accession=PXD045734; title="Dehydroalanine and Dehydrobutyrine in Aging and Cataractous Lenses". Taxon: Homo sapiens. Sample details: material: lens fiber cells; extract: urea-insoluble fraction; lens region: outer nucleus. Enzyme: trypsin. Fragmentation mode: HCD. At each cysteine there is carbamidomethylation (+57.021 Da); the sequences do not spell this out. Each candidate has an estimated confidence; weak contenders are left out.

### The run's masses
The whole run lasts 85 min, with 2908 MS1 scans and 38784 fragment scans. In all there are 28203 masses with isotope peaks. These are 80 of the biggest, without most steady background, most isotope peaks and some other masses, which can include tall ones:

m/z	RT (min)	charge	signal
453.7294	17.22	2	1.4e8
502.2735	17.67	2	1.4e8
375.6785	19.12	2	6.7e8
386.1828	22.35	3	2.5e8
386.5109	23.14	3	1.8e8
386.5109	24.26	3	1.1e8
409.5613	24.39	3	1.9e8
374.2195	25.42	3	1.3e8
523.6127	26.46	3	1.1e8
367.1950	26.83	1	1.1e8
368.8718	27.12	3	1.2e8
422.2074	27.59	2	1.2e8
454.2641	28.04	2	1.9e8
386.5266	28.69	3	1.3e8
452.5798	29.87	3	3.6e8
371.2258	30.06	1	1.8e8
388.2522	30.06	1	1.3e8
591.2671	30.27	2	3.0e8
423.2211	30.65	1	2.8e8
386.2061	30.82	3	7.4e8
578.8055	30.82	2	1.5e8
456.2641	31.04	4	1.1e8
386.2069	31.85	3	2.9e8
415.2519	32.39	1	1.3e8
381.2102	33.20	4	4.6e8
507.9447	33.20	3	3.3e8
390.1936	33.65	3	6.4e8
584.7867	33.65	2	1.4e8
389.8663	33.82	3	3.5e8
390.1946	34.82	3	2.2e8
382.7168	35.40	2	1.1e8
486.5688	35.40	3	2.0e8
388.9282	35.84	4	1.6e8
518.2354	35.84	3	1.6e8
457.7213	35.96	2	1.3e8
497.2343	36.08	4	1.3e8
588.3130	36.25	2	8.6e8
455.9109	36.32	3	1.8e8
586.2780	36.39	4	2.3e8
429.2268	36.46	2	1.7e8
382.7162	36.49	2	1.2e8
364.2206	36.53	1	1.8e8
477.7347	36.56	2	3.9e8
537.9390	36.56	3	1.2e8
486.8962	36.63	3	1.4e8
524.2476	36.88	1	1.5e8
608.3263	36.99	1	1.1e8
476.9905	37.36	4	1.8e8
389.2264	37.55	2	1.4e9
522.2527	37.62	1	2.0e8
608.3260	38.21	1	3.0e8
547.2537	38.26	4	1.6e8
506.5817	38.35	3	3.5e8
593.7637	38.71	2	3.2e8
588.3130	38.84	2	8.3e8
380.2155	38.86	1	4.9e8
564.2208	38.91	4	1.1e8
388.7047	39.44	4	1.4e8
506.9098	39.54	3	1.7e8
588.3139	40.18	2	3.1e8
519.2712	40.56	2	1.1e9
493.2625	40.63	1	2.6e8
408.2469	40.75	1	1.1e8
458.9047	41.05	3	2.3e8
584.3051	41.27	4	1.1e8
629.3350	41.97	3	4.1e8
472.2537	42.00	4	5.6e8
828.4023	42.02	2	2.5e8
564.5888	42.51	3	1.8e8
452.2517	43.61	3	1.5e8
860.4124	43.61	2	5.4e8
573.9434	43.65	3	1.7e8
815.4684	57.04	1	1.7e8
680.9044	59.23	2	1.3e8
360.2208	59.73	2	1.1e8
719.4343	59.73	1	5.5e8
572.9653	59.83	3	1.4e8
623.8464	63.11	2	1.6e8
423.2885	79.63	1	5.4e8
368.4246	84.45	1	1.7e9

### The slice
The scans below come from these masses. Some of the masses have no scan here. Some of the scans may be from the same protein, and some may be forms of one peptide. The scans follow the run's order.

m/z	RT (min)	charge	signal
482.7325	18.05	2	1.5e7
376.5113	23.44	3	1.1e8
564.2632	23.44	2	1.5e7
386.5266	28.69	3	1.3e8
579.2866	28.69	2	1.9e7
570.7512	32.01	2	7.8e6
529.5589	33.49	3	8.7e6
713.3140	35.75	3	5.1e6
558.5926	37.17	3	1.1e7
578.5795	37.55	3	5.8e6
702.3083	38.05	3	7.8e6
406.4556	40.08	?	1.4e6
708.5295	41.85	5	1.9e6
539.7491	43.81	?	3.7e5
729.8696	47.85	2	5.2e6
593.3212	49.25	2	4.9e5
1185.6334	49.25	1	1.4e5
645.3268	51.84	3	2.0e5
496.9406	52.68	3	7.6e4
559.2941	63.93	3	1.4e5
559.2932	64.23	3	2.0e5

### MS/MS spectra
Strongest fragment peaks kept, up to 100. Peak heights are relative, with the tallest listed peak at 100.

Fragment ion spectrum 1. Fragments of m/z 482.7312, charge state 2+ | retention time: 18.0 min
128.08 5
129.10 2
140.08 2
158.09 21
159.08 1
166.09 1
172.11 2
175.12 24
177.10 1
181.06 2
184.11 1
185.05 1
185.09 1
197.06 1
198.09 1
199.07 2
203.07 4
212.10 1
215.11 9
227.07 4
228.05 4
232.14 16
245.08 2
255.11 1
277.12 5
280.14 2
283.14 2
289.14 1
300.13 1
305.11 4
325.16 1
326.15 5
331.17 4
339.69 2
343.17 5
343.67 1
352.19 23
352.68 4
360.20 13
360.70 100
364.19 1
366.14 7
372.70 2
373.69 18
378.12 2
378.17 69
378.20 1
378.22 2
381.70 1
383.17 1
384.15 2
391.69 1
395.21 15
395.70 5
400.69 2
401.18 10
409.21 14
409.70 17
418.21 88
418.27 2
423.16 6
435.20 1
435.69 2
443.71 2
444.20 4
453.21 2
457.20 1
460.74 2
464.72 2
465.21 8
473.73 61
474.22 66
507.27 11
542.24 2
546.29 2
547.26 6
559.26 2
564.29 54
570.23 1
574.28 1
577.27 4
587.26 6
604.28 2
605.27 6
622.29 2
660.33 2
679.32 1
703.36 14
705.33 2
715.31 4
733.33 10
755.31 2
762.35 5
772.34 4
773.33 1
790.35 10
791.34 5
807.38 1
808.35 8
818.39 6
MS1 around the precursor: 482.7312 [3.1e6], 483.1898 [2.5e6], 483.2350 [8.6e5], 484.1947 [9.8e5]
Likeliest peptide: EDRGFQGR
How sure: very strong
Lower-ranked matches: -
Peak annotations:
175.12: y1
232.14: y2
360.20: y3
507.27: y4
564.29: y5
360.70: y6²⁺
418.21: y7²⁺
245.08: b2
401.18: b3
605.27: b5
733.33: b6
790.35: b7
158.09: y1-NH3
215.11: y2-NH3
343.17: y3-NH3
547.26: y5-NH3
703.36: y6-NH3
352.19: y6-NH3²⁺
818.39: y7-NH3
409.21: y7-H2O²⁺
409.70: y7-NH3²⁺
227.07: b2-H2O
383.17: b3-H2O
384.15: b3-NH3
587.26: b5-H2O
715.31: b6-H2O
772.34: b7-H2O
577.27: a5
705.33: a6
762.35: a7
473.73: prec-H2O²⁺
474.22: prec-NH3²⁺

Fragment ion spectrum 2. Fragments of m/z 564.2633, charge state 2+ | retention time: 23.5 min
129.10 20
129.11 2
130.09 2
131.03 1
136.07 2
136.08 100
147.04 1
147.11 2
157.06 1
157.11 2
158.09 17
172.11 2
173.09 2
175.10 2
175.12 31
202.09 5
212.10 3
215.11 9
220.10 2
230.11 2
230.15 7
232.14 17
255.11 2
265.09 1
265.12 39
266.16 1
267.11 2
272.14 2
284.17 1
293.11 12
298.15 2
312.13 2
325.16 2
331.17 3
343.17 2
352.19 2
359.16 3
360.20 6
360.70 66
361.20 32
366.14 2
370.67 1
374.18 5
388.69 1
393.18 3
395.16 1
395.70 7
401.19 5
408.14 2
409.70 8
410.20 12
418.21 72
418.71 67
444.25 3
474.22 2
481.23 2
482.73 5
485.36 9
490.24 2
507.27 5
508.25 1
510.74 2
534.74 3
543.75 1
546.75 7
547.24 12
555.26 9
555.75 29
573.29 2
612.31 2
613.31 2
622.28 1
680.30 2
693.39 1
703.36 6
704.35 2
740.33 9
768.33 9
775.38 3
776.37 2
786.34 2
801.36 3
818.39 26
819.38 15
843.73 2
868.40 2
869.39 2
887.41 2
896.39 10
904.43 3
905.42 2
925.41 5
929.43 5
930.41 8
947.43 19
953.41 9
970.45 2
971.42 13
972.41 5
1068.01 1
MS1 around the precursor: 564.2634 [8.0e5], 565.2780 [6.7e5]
Compared with scan 1, this peptide measures about 163.06 Da heavier. Shared peaks include scan 1's y1, y2, y3, y4, y6²⁺ and y7²⁺. Shifted by that mass: scan 1's b2 to 408.14 (b3 here), b5 to 768.33 (b6 here), b6 to 896.39 (b7 here), b7 to 953.41 (b8 here).
Likeliest peptide: YEDRGFQGR
How sure: very strong
Lower-ranked matches: -
Peak annotations:
175.12: y1
232.14: y2
360.20: y3
507.27: y4
360.70: y6²⁺
418.21: y7²⁺
482.73: y8²⁺
293.11: b2
408.14: b3
768.33: b6
896.39: b7
953.41: b8
157.11: y1-H2O
158.09: y1-NH3
215.11: y2-NH3
343.17: y3-NH3
490.24: y4-NH3
703.36: y6-NH3
352.19: y6-NH3²⁺
818.39: y7-NH3
409.70: y7-NH3²⁺
947.43: y8-NH3
474.22: y8-NH3²⁺
265.12: a2
740.33: a6
868.40: a7
925.41: a8
555.26: prec-H2O²⁺
555.75: prec-NH3²⁺
272.14: DR internal
361.20: RGF internal
136.08: imm Y

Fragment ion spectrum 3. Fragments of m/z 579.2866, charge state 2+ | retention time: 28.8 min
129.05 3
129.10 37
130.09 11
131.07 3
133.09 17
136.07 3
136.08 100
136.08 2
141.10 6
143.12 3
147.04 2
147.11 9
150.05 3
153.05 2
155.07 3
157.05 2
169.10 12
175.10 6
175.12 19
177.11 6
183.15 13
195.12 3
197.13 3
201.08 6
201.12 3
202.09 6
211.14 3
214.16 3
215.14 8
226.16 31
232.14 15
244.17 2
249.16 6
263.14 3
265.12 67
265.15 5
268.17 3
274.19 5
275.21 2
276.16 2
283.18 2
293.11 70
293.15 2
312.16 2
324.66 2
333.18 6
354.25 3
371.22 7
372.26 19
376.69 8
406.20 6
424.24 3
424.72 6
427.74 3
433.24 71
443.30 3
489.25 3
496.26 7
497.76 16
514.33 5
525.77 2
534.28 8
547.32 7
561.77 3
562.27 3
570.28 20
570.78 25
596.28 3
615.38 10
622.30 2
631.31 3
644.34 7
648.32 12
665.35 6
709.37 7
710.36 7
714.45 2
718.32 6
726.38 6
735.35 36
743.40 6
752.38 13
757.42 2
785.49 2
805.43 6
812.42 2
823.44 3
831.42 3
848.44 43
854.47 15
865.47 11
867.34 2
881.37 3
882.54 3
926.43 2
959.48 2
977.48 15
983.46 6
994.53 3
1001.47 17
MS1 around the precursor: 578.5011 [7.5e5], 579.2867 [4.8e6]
Likeliest peptide: YELSNYRGR
How sure: very strong
Lower-ranked matches: -
Peak annotations:
175.12: y1
232.14: y2
276.16: y4²⁺
665.35: y5
333.18: y5²⁺
752.38: y6
376.69: y6²⁺
865.47: y7
433.24: y7²⁺
497.76: y8²⁺
293.11: b2
406.20: b3
926.43: b7
983.46: b8
371.22: y3-NH3
534.28: y4-NH3
648.32: y5-NH3
324.66: y5-NH3²⁺
735.35: y6-NH3
848.44: y7-NH3
424.72: y7-NH3²⁺
977.48: y8-NH3
489.25: y8-NH3²⁺
265.12: a2
570.28: prec-H2O²⁺
570.78: prec-NH3²⁺
201.12: LS internal
136.08: imm Y

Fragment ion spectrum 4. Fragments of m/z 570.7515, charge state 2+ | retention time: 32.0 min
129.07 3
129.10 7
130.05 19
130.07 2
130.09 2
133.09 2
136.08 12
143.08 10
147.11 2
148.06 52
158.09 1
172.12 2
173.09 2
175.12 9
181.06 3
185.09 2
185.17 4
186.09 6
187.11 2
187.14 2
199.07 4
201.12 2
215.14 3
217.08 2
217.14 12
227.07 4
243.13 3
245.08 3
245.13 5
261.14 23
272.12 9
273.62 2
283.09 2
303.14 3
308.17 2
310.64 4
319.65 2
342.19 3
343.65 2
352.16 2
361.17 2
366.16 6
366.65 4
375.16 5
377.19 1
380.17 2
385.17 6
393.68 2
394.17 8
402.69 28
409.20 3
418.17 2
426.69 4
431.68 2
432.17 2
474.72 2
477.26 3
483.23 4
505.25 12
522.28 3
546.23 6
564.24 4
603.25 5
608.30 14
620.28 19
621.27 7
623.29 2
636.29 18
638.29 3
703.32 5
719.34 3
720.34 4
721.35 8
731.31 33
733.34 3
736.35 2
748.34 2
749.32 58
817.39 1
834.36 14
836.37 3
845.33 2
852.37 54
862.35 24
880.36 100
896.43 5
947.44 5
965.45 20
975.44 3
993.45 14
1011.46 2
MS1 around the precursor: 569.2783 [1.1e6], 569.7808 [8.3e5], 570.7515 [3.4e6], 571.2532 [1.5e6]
Likeliest peptide: EDYRGQMIE
How sure: very strong
Lower-ranked matches: -
Peak annotations:
148.06: y1
261.14: y2
896.43: y7
1011.46: y8
245.08: b2
564.24: b4
749.32: b6
375.16: b6²⁺
880.36: b7
993.45: b8
130.05: y1-H2O
243.13: y2-H2O
227.07: b2-H2O
546.23: b4-H2O
273.62: b4-H2O²⁺
603.25: b5-H2O
731.31: b6-H2O
366.16: b6-H2O²⁺
366.65: b6-NH3²⁺
862.35: b7-H2O
431.68: b7-H2O²⁺
432.17: b7-NH3²⁺
975.44: b8-H2O
217.08: a2
852.37: a7
965.45: a8
158.09: GQ-CO internal
186.09: GQ internal
217.14: MI-CO internal
245.13: MI internal
342.19: RGQ internal
377.19: YRG internal
505.25: YRGQ internal
136.08: imm Y

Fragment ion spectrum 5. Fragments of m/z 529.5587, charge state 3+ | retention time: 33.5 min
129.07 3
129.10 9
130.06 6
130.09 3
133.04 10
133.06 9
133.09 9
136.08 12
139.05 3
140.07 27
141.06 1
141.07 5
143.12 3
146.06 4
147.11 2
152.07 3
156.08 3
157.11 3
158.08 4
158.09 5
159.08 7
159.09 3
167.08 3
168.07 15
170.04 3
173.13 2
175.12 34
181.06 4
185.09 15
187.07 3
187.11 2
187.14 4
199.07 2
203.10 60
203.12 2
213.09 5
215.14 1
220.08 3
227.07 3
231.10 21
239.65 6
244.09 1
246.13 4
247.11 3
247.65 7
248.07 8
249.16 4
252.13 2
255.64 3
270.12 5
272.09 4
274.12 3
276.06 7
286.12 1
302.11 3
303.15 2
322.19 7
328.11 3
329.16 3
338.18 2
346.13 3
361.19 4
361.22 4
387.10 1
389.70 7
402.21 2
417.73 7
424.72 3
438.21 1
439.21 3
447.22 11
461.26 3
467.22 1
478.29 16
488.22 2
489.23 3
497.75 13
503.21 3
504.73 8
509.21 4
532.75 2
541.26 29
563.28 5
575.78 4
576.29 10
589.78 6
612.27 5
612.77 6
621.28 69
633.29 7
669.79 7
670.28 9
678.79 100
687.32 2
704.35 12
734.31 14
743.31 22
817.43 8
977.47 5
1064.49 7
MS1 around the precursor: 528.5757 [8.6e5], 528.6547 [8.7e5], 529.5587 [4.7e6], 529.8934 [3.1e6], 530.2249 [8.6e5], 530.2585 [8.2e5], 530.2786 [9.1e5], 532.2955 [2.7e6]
Likeliest peptide: TEDCSCLQDRFR
How sure: very strong
Lower-ranked matches: -
Peak annotations:
175.12: y1
322.19: y2
478.29: y3
239.65: y3²⁺
361.19: y5²⁺
417.73: y6²⁺
497.75: y7²⁺
541.26: y8²⁺
621.28: y9²⁺
678.79: y10²⁺
743.31: y11²⁺
231.10: b2
346.13: b3
157.11: y1-H2O
158.09: y1-NH3
461.26: y3-NH3
576.29: y4-NH3
704.35: y5-NH3
817.43: y6-NH3
977.47: y7-NH3
1064.49: y8-NH3
532.75: y8-NH3²⁺
612.27: y9-H2O²⁺
612.77: y9-NH3²⁺
669.79: y10-H2O²⁺
670.28: y10-NH3²⁺
734.31: y11-H2O²⁺
213.09: b2-H2O
328.11: b3-H2O
203.10: a2
220.08: CS-CO internal
244.09: QD internal
248.07: CS internal
276.06: DC internal
133.04: imm C(cam)

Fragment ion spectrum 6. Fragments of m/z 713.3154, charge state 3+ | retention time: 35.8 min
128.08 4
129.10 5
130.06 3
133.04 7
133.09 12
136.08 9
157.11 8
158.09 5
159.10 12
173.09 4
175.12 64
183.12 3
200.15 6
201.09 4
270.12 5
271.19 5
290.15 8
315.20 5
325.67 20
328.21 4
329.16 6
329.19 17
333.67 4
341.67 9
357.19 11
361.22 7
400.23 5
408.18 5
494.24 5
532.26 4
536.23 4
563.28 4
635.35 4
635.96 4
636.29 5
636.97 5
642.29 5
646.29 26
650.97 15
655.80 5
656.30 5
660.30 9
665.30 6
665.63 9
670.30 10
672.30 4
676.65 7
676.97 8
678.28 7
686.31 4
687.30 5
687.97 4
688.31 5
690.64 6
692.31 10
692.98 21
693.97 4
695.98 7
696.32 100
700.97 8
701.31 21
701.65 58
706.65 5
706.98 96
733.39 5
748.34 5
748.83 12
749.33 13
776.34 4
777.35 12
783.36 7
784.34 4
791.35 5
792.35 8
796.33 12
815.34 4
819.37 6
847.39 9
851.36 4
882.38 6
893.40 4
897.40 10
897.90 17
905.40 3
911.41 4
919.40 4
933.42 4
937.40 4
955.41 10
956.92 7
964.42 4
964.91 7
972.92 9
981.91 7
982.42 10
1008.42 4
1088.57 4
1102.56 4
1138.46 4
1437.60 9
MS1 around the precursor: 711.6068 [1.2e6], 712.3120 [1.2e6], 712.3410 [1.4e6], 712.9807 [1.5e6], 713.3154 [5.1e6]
Likeliest peptide: RGDYADHQQWM[Oxidation]GLSDSVR picked at isotope +1
How sure: very weak
Lower-ranked matches: RGDYADHQ[Deamidated]QWM[Oxidation]GLSDSVR (very weak); RGDYADHQQ[Deamidated]WM[Oxidation]GLSDSVR (very weak)
Peak annotations (first sequence):
175.12: y1
361.22: y3
563.28: y5
733.39: y7
329.16: b3
678.28: b6
815.34: b7
408.18: b7²⁺
536.23: b9²⁺
981.91: b17²⁺
157.11: y1-H2O
158.09: y1-NH3
982.42: y17-NH3²⁺
972.92: b17-H2O²⁺
706.98: prec-H2O³⁺
136.08: imm Y

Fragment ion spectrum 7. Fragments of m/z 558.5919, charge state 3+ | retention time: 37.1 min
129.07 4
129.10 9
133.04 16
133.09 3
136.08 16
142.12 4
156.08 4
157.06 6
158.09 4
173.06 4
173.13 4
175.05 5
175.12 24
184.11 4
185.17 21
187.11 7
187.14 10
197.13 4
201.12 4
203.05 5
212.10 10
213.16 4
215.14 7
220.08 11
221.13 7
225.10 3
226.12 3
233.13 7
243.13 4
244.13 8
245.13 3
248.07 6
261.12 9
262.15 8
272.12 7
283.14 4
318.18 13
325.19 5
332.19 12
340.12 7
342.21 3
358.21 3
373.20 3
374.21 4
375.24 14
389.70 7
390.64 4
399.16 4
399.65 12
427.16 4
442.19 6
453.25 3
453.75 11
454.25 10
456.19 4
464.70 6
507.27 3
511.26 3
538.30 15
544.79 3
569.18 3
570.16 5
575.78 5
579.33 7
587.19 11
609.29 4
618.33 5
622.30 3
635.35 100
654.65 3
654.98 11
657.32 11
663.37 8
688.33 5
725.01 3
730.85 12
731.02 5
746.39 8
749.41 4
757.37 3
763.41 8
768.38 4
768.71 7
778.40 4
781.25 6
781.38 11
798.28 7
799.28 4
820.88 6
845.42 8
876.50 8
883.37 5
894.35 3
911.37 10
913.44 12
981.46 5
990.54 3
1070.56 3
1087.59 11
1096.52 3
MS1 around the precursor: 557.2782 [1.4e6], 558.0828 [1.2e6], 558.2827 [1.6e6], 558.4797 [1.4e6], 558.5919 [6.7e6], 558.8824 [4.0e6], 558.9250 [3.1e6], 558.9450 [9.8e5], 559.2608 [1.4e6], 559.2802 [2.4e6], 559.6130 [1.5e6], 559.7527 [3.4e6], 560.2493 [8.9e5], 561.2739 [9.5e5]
Likeliest peptide: CSSDHPNLQPYLSR
How sure: very strong
Lower-ranked matches: -
Peak annotations:
175.12: y1
262.15: y2
375.24: y3
538.30: y4
635.35: y5
318.18: y5²⁺
763.41: y6
876.50: y7
990.54: y8
1087.59: y9
757.37: y13²⁺
248.07: b2
587.19: b5
798.28: b7
399.65: b7²⁺
911.37: b8
456.19: b8²⁺
158.09: y1-NH3
245.13: y2-NH3
358.21: y3-NH3
618.33: y5-NH3
746.39: y6-NH3
373.20: y6-H2O²⁺
1070.56: y9-NH3
569.18: b5-H2O
781.25: b7-NH3
390.64: b7-H2O²⁺
894.35: b8-NH3
133.04: a1
220.08: a2
883.37: a8
173.13: LS-CO internal
184.11: PN-CO internal
201.12: LS internal
212.10: PN internal
226.12: QP internal
233.13: PY-CO internal
261.12: PY internal
325.19: PNL internal
340.12: SDH internal
374.21: PYL internal
427.16: SSDH internal
453.25: PNLQ internal
136.08: imm Y

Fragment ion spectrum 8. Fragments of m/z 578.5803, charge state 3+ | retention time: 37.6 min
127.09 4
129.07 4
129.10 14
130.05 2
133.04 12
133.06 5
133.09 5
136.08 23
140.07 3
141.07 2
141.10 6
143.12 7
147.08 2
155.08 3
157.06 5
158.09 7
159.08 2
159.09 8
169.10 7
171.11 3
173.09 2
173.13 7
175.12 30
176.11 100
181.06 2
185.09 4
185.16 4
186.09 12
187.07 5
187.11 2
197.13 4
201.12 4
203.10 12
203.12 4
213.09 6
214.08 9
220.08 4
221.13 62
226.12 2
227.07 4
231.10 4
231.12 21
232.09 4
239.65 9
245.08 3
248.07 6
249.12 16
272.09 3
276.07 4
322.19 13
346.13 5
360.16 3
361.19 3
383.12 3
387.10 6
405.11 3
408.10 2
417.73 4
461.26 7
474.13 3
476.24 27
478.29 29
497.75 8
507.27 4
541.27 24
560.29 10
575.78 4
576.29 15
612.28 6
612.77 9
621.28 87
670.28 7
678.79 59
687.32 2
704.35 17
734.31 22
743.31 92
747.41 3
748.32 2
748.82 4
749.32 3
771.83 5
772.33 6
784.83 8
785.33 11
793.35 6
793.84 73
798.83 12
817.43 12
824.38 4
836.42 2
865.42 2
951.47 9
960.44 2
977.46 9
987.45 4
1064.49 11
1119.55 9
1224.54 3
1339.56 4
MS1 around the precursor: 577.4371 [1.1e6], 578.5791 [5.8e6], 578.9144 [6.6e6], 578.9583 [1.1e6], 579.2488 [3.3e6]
Relative to scan 5, this peptide measures about 147.06 Da heavier. Shared peaks include scan 5's y3²⁺, y5²⁺, y6²⁺, y7²⁺, y8²⁺, y9²⁺, y10²⁺ and y11²⁺.
Likeliest peptide: FTEDCSCLQDRFR
How sure: very strong
Lower-ranked matches: -
Peak annotations:
175.12: y1
322.19: y2
478.29: y3
239.65: y3²⁺
361.19: y5²⁺
417.73: y6²⁺
497.75: y7²⁺
541.27: y8²⁺
621.28: y9²⁺
678.79: y10²⁺
743.31: y11²⁺
793.84: y12²⁺
249.12: b2
158.09: y1-NH3
461.26: y3-NH3
576.29: y4-NH3
704.35: y5-NH3
817.43: y6-NH3
977.46: y7-NH3
1064.49: y8-NH3
1224.54: y9-NH3
612.28: y9-H2O²⁺
612.77: y9-NH3²⁺
1339.56: y10-NH3
670.28: y10-NH3²⁺
734.31: y11-H2O²⁺
784.83: y12-H2O²⁺
785.33: y12-NH3²⁺
231.12: b2-H2O
360.16: b3-H2O
221.13: a2
203.10: TE-CO internal
213.09: TE-H2O internal
220.08: CS-CO internal
227.07: ED-H2O internal
231.10: TE internal
245.08: ED internal
248.07: CS internal
276.07: DC internal
346.13: TED internal
387.10: EDC-H2O internal
405.11: EDC internal
408.10: CSC internal
133.04: imm C(cam)

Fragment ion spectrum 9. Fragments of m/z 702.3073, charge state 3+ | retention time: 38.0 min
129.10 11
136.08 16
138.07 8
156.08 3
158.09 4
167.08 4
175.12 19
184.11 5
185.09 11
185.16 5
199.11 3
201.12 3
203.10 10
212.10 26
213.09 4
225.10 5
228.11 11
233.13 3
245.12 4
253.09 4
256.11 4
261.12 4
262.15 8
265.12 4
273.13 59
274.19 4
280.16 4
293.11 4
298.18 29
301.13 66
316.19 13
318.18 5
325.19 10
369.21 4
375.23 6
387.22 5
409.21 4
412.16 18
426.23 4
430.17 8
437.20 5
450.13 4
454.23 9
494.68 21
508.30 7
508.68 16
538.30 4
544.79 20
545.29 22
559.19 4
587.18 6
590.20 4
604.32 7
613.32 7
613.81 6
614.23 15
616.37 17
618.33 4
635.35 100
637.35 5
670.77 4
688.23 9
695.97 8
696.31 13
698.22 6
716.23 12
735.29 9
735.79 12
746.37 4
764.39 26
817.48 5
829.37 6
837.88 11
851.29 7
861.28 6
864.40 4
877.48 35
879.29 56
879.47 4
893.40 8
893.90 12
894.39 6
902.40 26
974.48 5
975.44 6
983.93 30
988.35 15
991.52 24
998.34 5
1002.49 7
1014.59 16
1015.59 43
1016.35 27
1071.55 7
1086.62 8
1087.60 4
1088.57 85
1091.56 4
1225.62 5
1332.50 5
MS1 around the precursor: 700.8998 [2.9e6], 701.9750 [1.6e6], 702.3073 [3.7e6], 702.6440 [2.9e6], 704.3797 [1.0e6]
Likeliest peptide: HYECSSDHPNLQ[Deamidated]PYLSR picked at isotope +1
How sure: strong
Lower-ranked matches: -
Peak annotations:
175.12: y1
262.15: y2
375.23: y3
538.30: y4
635.35: y5
318.18: y5²⁺
764.39: y6
877.48: y7
991.52: y8
1088.57: y9
544.79: y9²⁺
1225.62: y10
613.32: y10²⁺
837.88: y14²⁺
902.40: y15²⁺
983.93: y16²⁺
301.13: b2
430.17: b3
590.20: b4
879.29: b7
1016.35: b8
508.68: b8²⁺
614.23: b10²⁺
670.77: b11²⁺
735.29: b12²⁺
158.09: y1-NH3
245.12: y2-NH3
618.33: y5-NH3
1071.55: y9-NH3
604.32: y10-H2O²⁺
829.37: y14-NH3²⁺
893.40: y15-H2O²⁺
412.16: b3-H2O
861.28: b7-H2O
998.34: b8-H2O
273.13: a2
695.97: prec-H2O³⁺
696.31: prec-NH3³⁺
184.11: PN-CO internal
201.12: LS internal
212.10: PN internal
225.10: DH-CO internal
233.13: PY-CO internal
253.09: DH internal
261.12: PY internal
265.12: YE-CO internal
293.11: YE internal
325.19: PNL internal
450.13: CSSD internal
454.23: PNLQ[Deamidated] internal
136.08: imm Y
545.29: y9²⁺ iso1
735.79: b12²⁺ iso1
893.90: y15-H2O²⁺ iso1

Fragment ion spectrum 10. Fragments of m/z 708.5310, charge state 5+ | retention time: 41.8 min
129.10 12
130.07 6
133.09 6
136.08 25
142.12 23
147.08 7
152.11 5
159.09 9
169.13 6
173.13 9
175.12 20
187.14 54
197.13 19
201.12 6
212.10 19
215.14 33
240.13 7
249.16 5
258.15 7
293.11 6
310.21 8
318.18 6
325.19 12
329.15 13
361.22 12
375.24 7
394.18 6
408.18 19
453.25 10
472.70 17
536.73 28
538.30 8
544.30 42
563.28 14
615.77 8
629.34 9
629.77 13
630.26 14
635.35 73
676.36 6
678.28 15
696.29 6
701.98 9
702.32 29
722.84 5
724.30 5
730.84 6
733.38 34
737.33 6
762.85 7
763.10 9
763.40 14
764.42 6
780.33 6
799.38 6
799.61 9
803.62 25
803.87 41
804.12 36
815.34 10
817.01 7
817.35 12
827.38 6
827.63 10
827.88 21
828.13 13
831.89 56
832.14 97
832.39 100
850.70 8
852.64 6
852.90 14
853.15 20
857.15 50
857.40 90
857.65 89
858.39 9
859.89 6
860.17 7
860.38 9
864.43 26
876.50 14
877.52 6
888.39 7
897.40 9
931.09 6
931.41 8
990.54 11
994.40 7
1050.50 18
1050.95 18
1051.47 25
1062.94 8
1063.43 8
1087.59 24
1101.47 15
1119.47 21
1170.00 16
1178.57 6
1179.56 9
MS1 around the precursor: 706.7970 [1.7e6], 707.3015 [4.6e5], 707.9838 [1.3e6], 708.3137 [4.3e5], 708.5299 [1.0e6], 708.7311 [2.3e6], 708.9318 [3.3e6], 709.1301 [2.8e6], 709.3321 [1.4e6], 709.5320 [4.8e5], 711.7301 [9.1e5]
Compared with scan 7, this peptide measures about 1864.86 Da heavier. Recurring here: that scan's y1, y3, y4, y5, y5²⁺, y7, y8 and y9.
Likeliest peptide: ITLYEDRGFQGRHYECSSDHPNLQPYLSR
How sure: strong
Lower-ranked matches: -
Peak annotations:
175.12: y1
375.24: y3
538.30: y4
635.35: y5
318.18: y5²⁺
876.50: y7
990.54: y8
1087.59: y9
544.30: y9²⁺
215.14: b2
888.39: b22³⁺
197.13: b2-H2O
310.21: b3-H2O
187.14: a2
325.19: PNL internal
453.25: PNLQ internal
136.08: imm Y

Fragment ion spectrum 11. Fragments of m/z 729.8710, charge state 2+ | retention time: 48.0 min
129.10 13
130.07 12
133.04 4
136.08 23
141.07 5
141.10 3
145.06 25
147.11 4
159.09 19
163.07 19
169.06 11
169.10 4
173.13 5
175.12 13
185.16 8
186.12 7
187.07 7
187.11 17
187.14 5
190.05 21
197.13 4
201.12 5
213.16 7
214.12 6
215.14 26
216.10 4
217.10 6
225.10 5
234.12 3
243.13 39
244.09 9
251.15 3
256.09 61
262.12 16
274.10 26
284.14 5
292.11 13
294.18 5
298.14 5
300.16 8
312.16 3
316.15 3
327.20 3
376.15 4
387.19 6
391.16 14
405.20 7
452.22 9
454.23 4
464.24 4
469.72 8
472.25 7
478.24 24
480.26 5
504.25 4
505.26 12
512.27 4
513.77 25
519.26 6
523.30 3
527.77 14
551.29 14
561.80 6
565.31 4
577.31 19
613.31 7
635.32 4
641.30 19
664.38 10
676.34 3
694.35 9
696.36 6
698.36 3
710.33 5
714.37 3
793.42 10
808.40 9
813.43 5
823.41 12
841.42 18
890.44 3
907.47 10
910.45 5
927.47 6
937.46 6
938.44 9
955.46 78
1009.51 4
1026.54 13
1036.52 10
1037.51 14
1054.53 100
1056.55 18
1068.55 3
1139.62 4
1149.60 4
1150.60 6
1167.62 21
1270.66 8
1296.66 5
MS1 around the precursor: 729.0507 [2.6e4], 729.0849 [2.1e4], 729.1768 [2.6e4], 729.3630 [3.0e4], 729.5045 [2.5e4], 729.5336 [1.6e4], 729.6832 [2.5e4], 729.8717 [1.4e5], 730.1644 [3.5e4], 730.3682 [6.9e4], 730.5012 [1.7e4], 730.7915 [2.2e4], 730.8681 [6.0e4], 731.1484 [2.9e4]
Likeliest peptide: FNEIHSLNVLEGS
How sure: very strong
Lower-ranked matches: -
Peak annotations:
163.07: y2
292.11: y3
405.20: y4
262.12: b2
391.16: b3
504.25: b4
641.30: b5
841.42: b7
955.46: b8
478.24: b8²⁺
1054.53: b9
527.77: b9²⁺
1167.62: b10
1296.66: b11
145.06: y2-H2O
274.10: y3-H2O
387.19: y4-H2O
714.37: y7-NH3
710.33: b6-H2O
823.41: b7-H2O
937.46: b8-H2O
938.44: b8-NH3
469.72: b8-NH3²⁺
1036.52: b9-H2O
1037.51: b9-NH3
519.26: b9-NH3²⁺
1149.60: b10-H2O
1150.60: b10-NH3
234.12: a2
613.31: a5
813.43: a7
927.47: a8
1026.54: a9
1139.62: a10
169.06: EG-H2O internal
173.13: SL-CO internal
185.16: VL-CO internal
186.12: NV-CO internal
187.07: EG internal
201.12: SL internal
213.16: VL internal
214.12: NV internal
215.14: EI-CO internal
216.10: NE-CO internal
225.10: HS internal
243.13: EI internal
244.09: NE internal
251.15: IH internal
300.16: LEG internal
327.20: LNV internal
452.22: HSLN internal

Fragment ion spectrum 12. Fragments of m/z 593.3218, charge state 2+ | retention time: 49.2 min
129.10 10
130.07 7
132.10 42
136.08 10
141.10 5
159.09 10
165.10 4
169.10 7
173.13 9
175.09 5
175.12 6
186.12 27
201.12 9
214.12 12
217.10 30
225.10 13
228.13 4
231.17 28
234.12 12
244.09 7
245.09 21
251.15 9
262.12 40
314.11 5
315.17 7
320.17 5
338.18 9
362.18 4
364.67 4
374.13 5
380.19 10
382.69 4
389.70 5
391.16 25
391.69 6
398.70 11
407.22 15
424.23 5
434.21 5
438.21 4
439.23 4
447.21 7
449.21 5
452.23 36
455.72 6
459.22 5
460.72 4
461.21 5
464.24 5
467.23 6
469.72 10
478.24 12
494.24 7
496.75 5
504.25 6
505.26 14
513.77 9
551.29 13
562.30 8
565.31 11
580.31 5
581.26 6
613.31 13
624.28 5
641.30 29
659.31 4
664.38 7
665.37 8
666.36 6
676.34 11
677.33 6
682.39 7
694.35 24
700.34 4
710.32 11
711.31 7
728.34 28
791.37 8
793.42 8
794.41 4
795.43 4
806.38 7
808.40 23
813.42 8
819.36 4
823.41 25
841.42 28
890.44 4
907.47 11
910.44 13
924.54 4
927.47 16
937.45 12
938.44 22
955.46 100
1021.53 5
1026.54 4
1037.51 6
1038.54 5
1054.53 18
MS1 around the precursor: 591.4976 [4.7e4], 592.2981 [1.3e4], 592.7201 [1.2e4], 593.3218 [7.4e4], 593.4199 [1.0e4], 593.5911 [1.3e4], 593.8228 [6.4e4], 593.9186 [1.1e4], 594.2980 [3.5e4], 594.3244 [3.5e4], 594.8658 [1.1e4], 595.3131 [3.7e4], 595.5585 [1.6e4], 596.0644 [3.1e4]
Compared with scan 11, this peptide measures about 273.10 Da lighter. Shared peaks include scan 11's b2, b3, b4, b5, b7, b8, b8²⁺ and b9. Moved by the same mass: scan 11's y4 to 132.10 (y1 here).
Likeliest peptide: FNEIHSLNVL
How sure: very strong
Lower-ranked matches: -
Peak annotations:
132.10: y1
231.17: y2
682.39: y6
262.12: b2
391.16: b3
504.25: b4
641.30: b5
728.34: b6
364.67: b6²⁺
841.42: b7
955.46: b8
478.24: b8²⁺
1054.53: b9
664.38: y6-H2O
665.37: y6-NH3
1021.53: y9-NH3
245.09: b2-NH3
374.13: b3-NH3
624.28: b5-NH3
710.32: b6-H2O
711.31: b6-NH3
823.41: b7-H2O
937.45: b8-H2O
938.44: b8-NH3
469.72: b8-NH3²⁺
1037.51: b9-NH3
234.12: a2
613.31: a5
700.34: a6
813.42: a7
927.47: a8
1026.54: a9
173.13: SL-CO internal
186.12: NV-CO internal
201.12: SL internal
214.12: NV internal
225.10: HS internal
228.13: LN internal
244.09: NE internal
251.15: IH internal
315.17: SLN internal
320.17: IHS-H2O internal
338.18: IHS internal
362.18: EIH-H2O internal
380.19: EIH internal
452.23: HSLN internal
467.23: EIHS internal
494.24: NEIH internal

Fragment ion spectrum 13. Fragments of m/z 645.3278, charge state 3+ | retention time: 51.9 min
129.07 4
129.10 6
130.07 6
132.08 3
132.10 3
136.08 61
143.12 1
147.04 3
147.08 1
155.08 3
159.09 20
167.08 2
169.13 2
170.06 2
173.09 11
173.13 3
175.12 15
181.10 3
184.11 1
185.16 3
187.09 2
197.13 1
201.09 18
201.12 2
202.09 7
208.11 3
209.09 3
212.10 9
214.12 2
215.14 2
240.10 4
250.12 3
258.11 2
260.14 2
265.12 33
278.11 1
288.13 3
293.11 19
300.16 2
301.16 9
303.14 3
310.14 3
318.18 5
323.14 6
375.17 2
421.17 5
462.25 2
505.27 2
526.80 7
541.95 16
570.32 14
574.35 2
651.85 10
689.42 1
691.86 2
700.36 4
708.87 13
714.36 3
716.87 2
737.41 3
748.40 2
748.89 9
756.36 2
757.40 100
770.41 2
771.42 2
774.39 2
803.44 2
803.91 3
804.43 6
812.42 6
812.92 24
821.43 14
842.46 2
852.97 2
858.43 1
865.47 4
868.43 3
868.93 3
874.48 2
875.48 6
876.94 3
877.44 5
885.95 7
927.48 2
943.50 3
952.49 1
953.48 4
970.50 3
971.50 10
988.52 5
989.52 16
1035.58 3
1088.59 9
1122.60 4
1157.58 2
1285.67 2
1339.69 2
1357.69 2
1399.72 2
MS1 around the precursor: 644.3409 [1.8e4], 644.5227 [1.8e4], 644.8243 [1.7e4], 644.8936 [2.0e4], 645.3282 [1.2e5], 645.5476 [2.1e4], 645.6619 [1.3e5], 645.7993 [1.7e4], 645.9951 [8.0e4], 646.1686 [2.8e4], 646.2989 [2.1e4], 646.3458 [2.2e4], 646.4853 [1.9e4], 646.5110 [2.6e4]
Likeliest peptide: YEQPNYSGLQYFLRR
How sure: very strong
Lower-ranked matches: -
Peak annotations:
175.12: y1
526.80: y8²⁺
570.32: y9²⁺
651.85: y10²⁺
708.87: y11²⁺
757.40: y12²⁺
505.27: y12³⁺
821.43: y13²⁺
885.95: y14²⁺
293.11: b2
421.17: b3
574.35: y4-NH3
737.41: y5-NH3
865.47: y6-NH3
1035.58: y8-NH3
1122.60: y9-NH3
1285.67: y10-NH3
1399.72: y11-NH3
700.36: y11-NH3²⁺
748.40: y12-H2O²⁺
748.89: y12-NH3²⁺
812.42: y13-H2O²⁺
812.92: y13-NH3²⁺
876.94: y14-H2O²⁺
877.44: y14-NH3²⁺
265.12: a2
184.11: PN-CO internal
212.10: PN internal
240.10: EQ-H2O internal
250.12: NY-CO internal
258.11: EQ internal
278.11: NY internal
375.17: PNY internal
136.08: imm Y

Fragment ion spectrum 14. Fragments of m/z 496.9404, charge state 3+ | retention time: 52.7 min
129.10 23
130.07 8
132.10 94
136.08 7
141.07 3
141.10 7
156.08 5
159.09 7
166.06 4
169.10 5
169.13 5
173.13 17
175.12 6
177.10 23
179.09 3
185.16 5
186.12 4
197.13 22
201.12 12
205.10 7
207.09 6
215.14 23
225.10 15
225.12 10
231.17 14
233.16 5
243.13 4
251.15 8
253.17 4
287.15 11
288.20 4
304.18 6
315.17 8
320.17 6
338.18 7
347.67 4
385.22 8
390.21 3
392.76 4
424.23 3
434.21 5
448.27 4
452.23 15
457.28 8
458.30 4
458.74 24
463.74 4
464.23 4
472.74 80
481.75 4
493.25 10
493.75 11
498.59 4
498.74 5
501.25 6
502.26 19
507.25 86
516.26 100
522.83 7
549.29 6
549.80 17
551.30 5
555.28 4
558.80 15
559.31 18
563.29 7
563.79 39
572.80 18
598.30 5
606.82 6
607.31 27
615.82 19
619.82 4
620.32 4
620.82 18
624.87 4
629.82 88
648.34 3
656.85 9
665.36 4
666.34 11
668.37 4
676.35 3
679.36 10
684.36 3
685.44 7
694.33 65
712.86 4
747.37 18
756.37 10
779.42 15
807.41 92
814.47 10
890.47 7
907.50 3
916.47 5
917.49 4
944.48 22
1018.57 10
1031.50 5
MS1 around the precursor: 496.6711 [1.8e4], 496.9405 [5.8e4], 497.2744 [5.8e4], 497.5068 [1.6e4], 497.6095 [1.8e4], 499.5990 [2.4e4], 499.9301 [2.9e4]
Compared with scan 12, this peptide measures about 303.17 Da heavier. The peaks in common include scan 12's y1 and y2. Shifted by that mass, divided by the ion's charge: scan 12's b3 to 694.33 (b5 here), b4 to 807.41 (b6 here), b5 to 944.48 (b7 here), b6 to 1031.50 (b8 here), b6²⁺ to 516.26 (b8²⁺ here).
Likeliest peptide: FRFNEIHSLNVL
How sure: very strong
Lower-ranked matches: -
Peak annotations:
132.10: y1
231.17: y2
304.18: b2
694.33: b5
347.67: b5²⁺
807.41: b6
944.48: b7
472.74: b7²⁺
1031.50: b8
516.26: b8²⁺
572.80: b9²⁺
629.82: b10²⁺
679.36: b11²⁺
665.36: y6-NH3
287.15: b2-NH3
434.21: b3-NH3
463.74: b7-H2O²⁺
464.23: b7-NH3²⁺
507.25: b8-H2O²⁺
563.79: b9-H2O²⁺
620.82: b10-H2O²⁺
666.34: a5
779.42: a6
173.13: SL-CO internal
201.12: SL internal
207.09: HS-H2O internal
215.14: EI-CO internal
225.10: HS internal
225.12: EI-H2O internal
243.13: EI internal
251.15: IH internal
315.17: SLN internal
320.17: IHS-H2O internal
338.18: IHS internal
452.23: HSLN internal

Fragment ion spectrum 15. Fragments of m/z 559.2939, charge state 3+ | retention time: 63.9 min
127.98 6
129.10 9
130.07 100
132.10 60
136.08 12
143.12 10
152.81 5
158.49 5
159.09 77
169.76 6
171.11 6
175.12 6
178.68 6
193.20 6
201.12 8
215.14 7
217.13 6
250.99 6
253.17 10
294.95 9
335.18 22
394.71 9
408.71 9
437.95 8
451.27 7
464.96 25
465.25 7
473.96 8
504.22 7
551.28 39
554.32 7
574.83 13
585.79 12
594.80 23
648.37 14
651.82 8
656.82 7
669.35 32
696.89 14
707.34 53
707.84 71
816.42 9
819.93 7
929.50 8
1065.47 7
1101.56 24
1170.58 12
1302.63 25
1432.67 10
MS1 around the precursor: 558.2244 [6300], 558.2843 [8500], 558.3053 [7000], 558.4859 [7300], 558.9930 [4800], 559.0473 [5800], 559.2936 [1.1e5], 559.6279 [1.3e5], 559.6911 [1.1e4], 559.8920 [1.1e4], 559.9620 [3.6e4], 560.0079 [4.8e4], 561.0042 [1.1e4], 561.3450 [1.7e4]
Likeliest peptide: IRFHDFLGDSWGIL
How sure: very strong
Lower-ranked matches: -
Peak annotations:
132.10: y1
554.32: b4
669.35: b5
335.18: b5²⁺
816.42: b6
408.71: b6²⁺
929.50: b7
465.25: b7²⁺
1101.56: b9
551.28: b9²⁺
594.80: b10²⁺
253.17: b2-NH3
1170.58: b10-H2O
585.79: b10-H2O²⁺
707.34: b12-H2O²⁺
707.84: b12-NH3²⁺
143.12: LG-CO internal
171.11: LG internal
159.09: imm W

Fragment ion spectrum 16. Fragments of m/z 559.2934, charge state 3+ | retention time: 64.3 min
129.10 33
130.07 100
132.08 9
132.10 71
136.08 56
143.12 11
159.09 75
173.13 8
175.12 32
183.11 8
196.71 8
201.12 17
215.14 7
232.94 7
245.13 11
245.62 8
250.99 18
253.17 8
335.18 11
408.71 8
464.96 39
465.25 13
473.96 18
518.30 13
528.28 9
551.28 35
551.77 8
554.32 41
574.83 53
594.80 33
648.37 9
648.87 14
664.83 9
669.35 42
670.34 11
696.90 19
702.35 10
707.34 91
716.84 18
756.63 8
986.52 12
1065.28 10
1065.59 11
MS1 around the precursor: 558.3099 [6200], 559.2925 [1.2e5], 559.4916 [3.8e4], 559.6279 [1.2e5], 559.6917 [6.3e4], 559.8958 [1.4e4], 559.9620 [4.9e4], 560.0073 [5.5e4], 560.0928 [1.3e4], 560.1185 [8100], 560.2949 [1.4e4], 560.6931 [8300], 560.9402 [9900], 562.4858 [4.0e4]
Same precursor as scan 15 and at about the same time. Shared peaks include scan 15's b4, b5, b5²⁺, b6²⁺, b7²⁺, b9²⁺, b10²⁺ and y1.
Likeliest peptide: IRFHDFLGDSWGIL
How sure: very strong
Lower-ranked matches: -
Peak annotations:
132.10: y1
554.32: b4
669.35: b5
335.18: b5²⁺
408.71: b6²⁺
465.25: b7²⁺
986.52: b8
551.28: b9²⁺
594.80: b10²⁺
253.17: b2-NH3
707.34: b12-H2O²⁺
159.09: imm W

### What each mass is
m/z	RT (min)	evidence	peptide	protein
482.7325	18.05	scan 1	EDRGFQGR	CRYGD
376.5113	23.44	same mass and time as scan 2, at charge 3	YEDRGFQGR	CRYGD
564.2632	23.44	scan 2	YEDRGFQGR	CRYGD
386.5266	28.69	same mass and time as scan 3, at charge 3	YELSNYRGR	CRYGD
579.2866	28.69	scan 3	YELSNYRGR	CRYGD
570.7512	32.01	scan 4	EDYRGQMIE	CRYGD
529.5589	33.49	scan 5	TEDCSCLQDRFR	CRYGD
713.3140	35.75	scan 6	RGDYADHQQWM[Oxidation]GLSDSVR picked at isotope +1 (only a guess)	CRYGD, if the peptide is right
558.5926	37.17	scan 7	CSSDHPNLQPYLSR	CRYGD
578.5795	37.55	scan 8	FTEDCSCLQDRFR	CRYGD
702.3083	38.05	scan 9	HYECSSDHPNLQ[Deamidated]PYLSR picked at isotope +1	CRYGD
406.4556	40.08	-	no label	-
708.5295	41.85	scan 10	ITLYEDRGFQGRHYECSSDHPNLQPYLSR	CRYGD
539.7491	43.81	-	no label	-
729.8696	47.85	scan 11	FNEIHSLNVLEGS	CRYGD
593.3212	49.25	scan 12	FNEIHSLNVL	CRYGD
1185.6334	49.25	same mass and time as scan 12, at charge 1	FNEIHSLNVL	CRYGD
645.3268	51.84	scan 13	YEQPNYSGLQYFLRR	CRYGD
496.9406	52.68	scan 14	FRFNEIHSLNVL	CRYGD
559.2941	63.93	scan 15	IRFHDFLGDSWGIL	PRDX6
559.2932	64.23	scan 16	IRFHDFLGDSWGIL	PRDX6

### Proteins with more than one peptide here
- Scans 1, 2, 3, 4, 5, 7, 8, 9, 10, 11, 12, 13 and 14: 13 peptides of Gamma-crystallin D (CRYGD, P07320). These scans cover residues 4-32, 46-60, 96-130 and 134-142 of its 174 residues. Scan 6 may belong here too.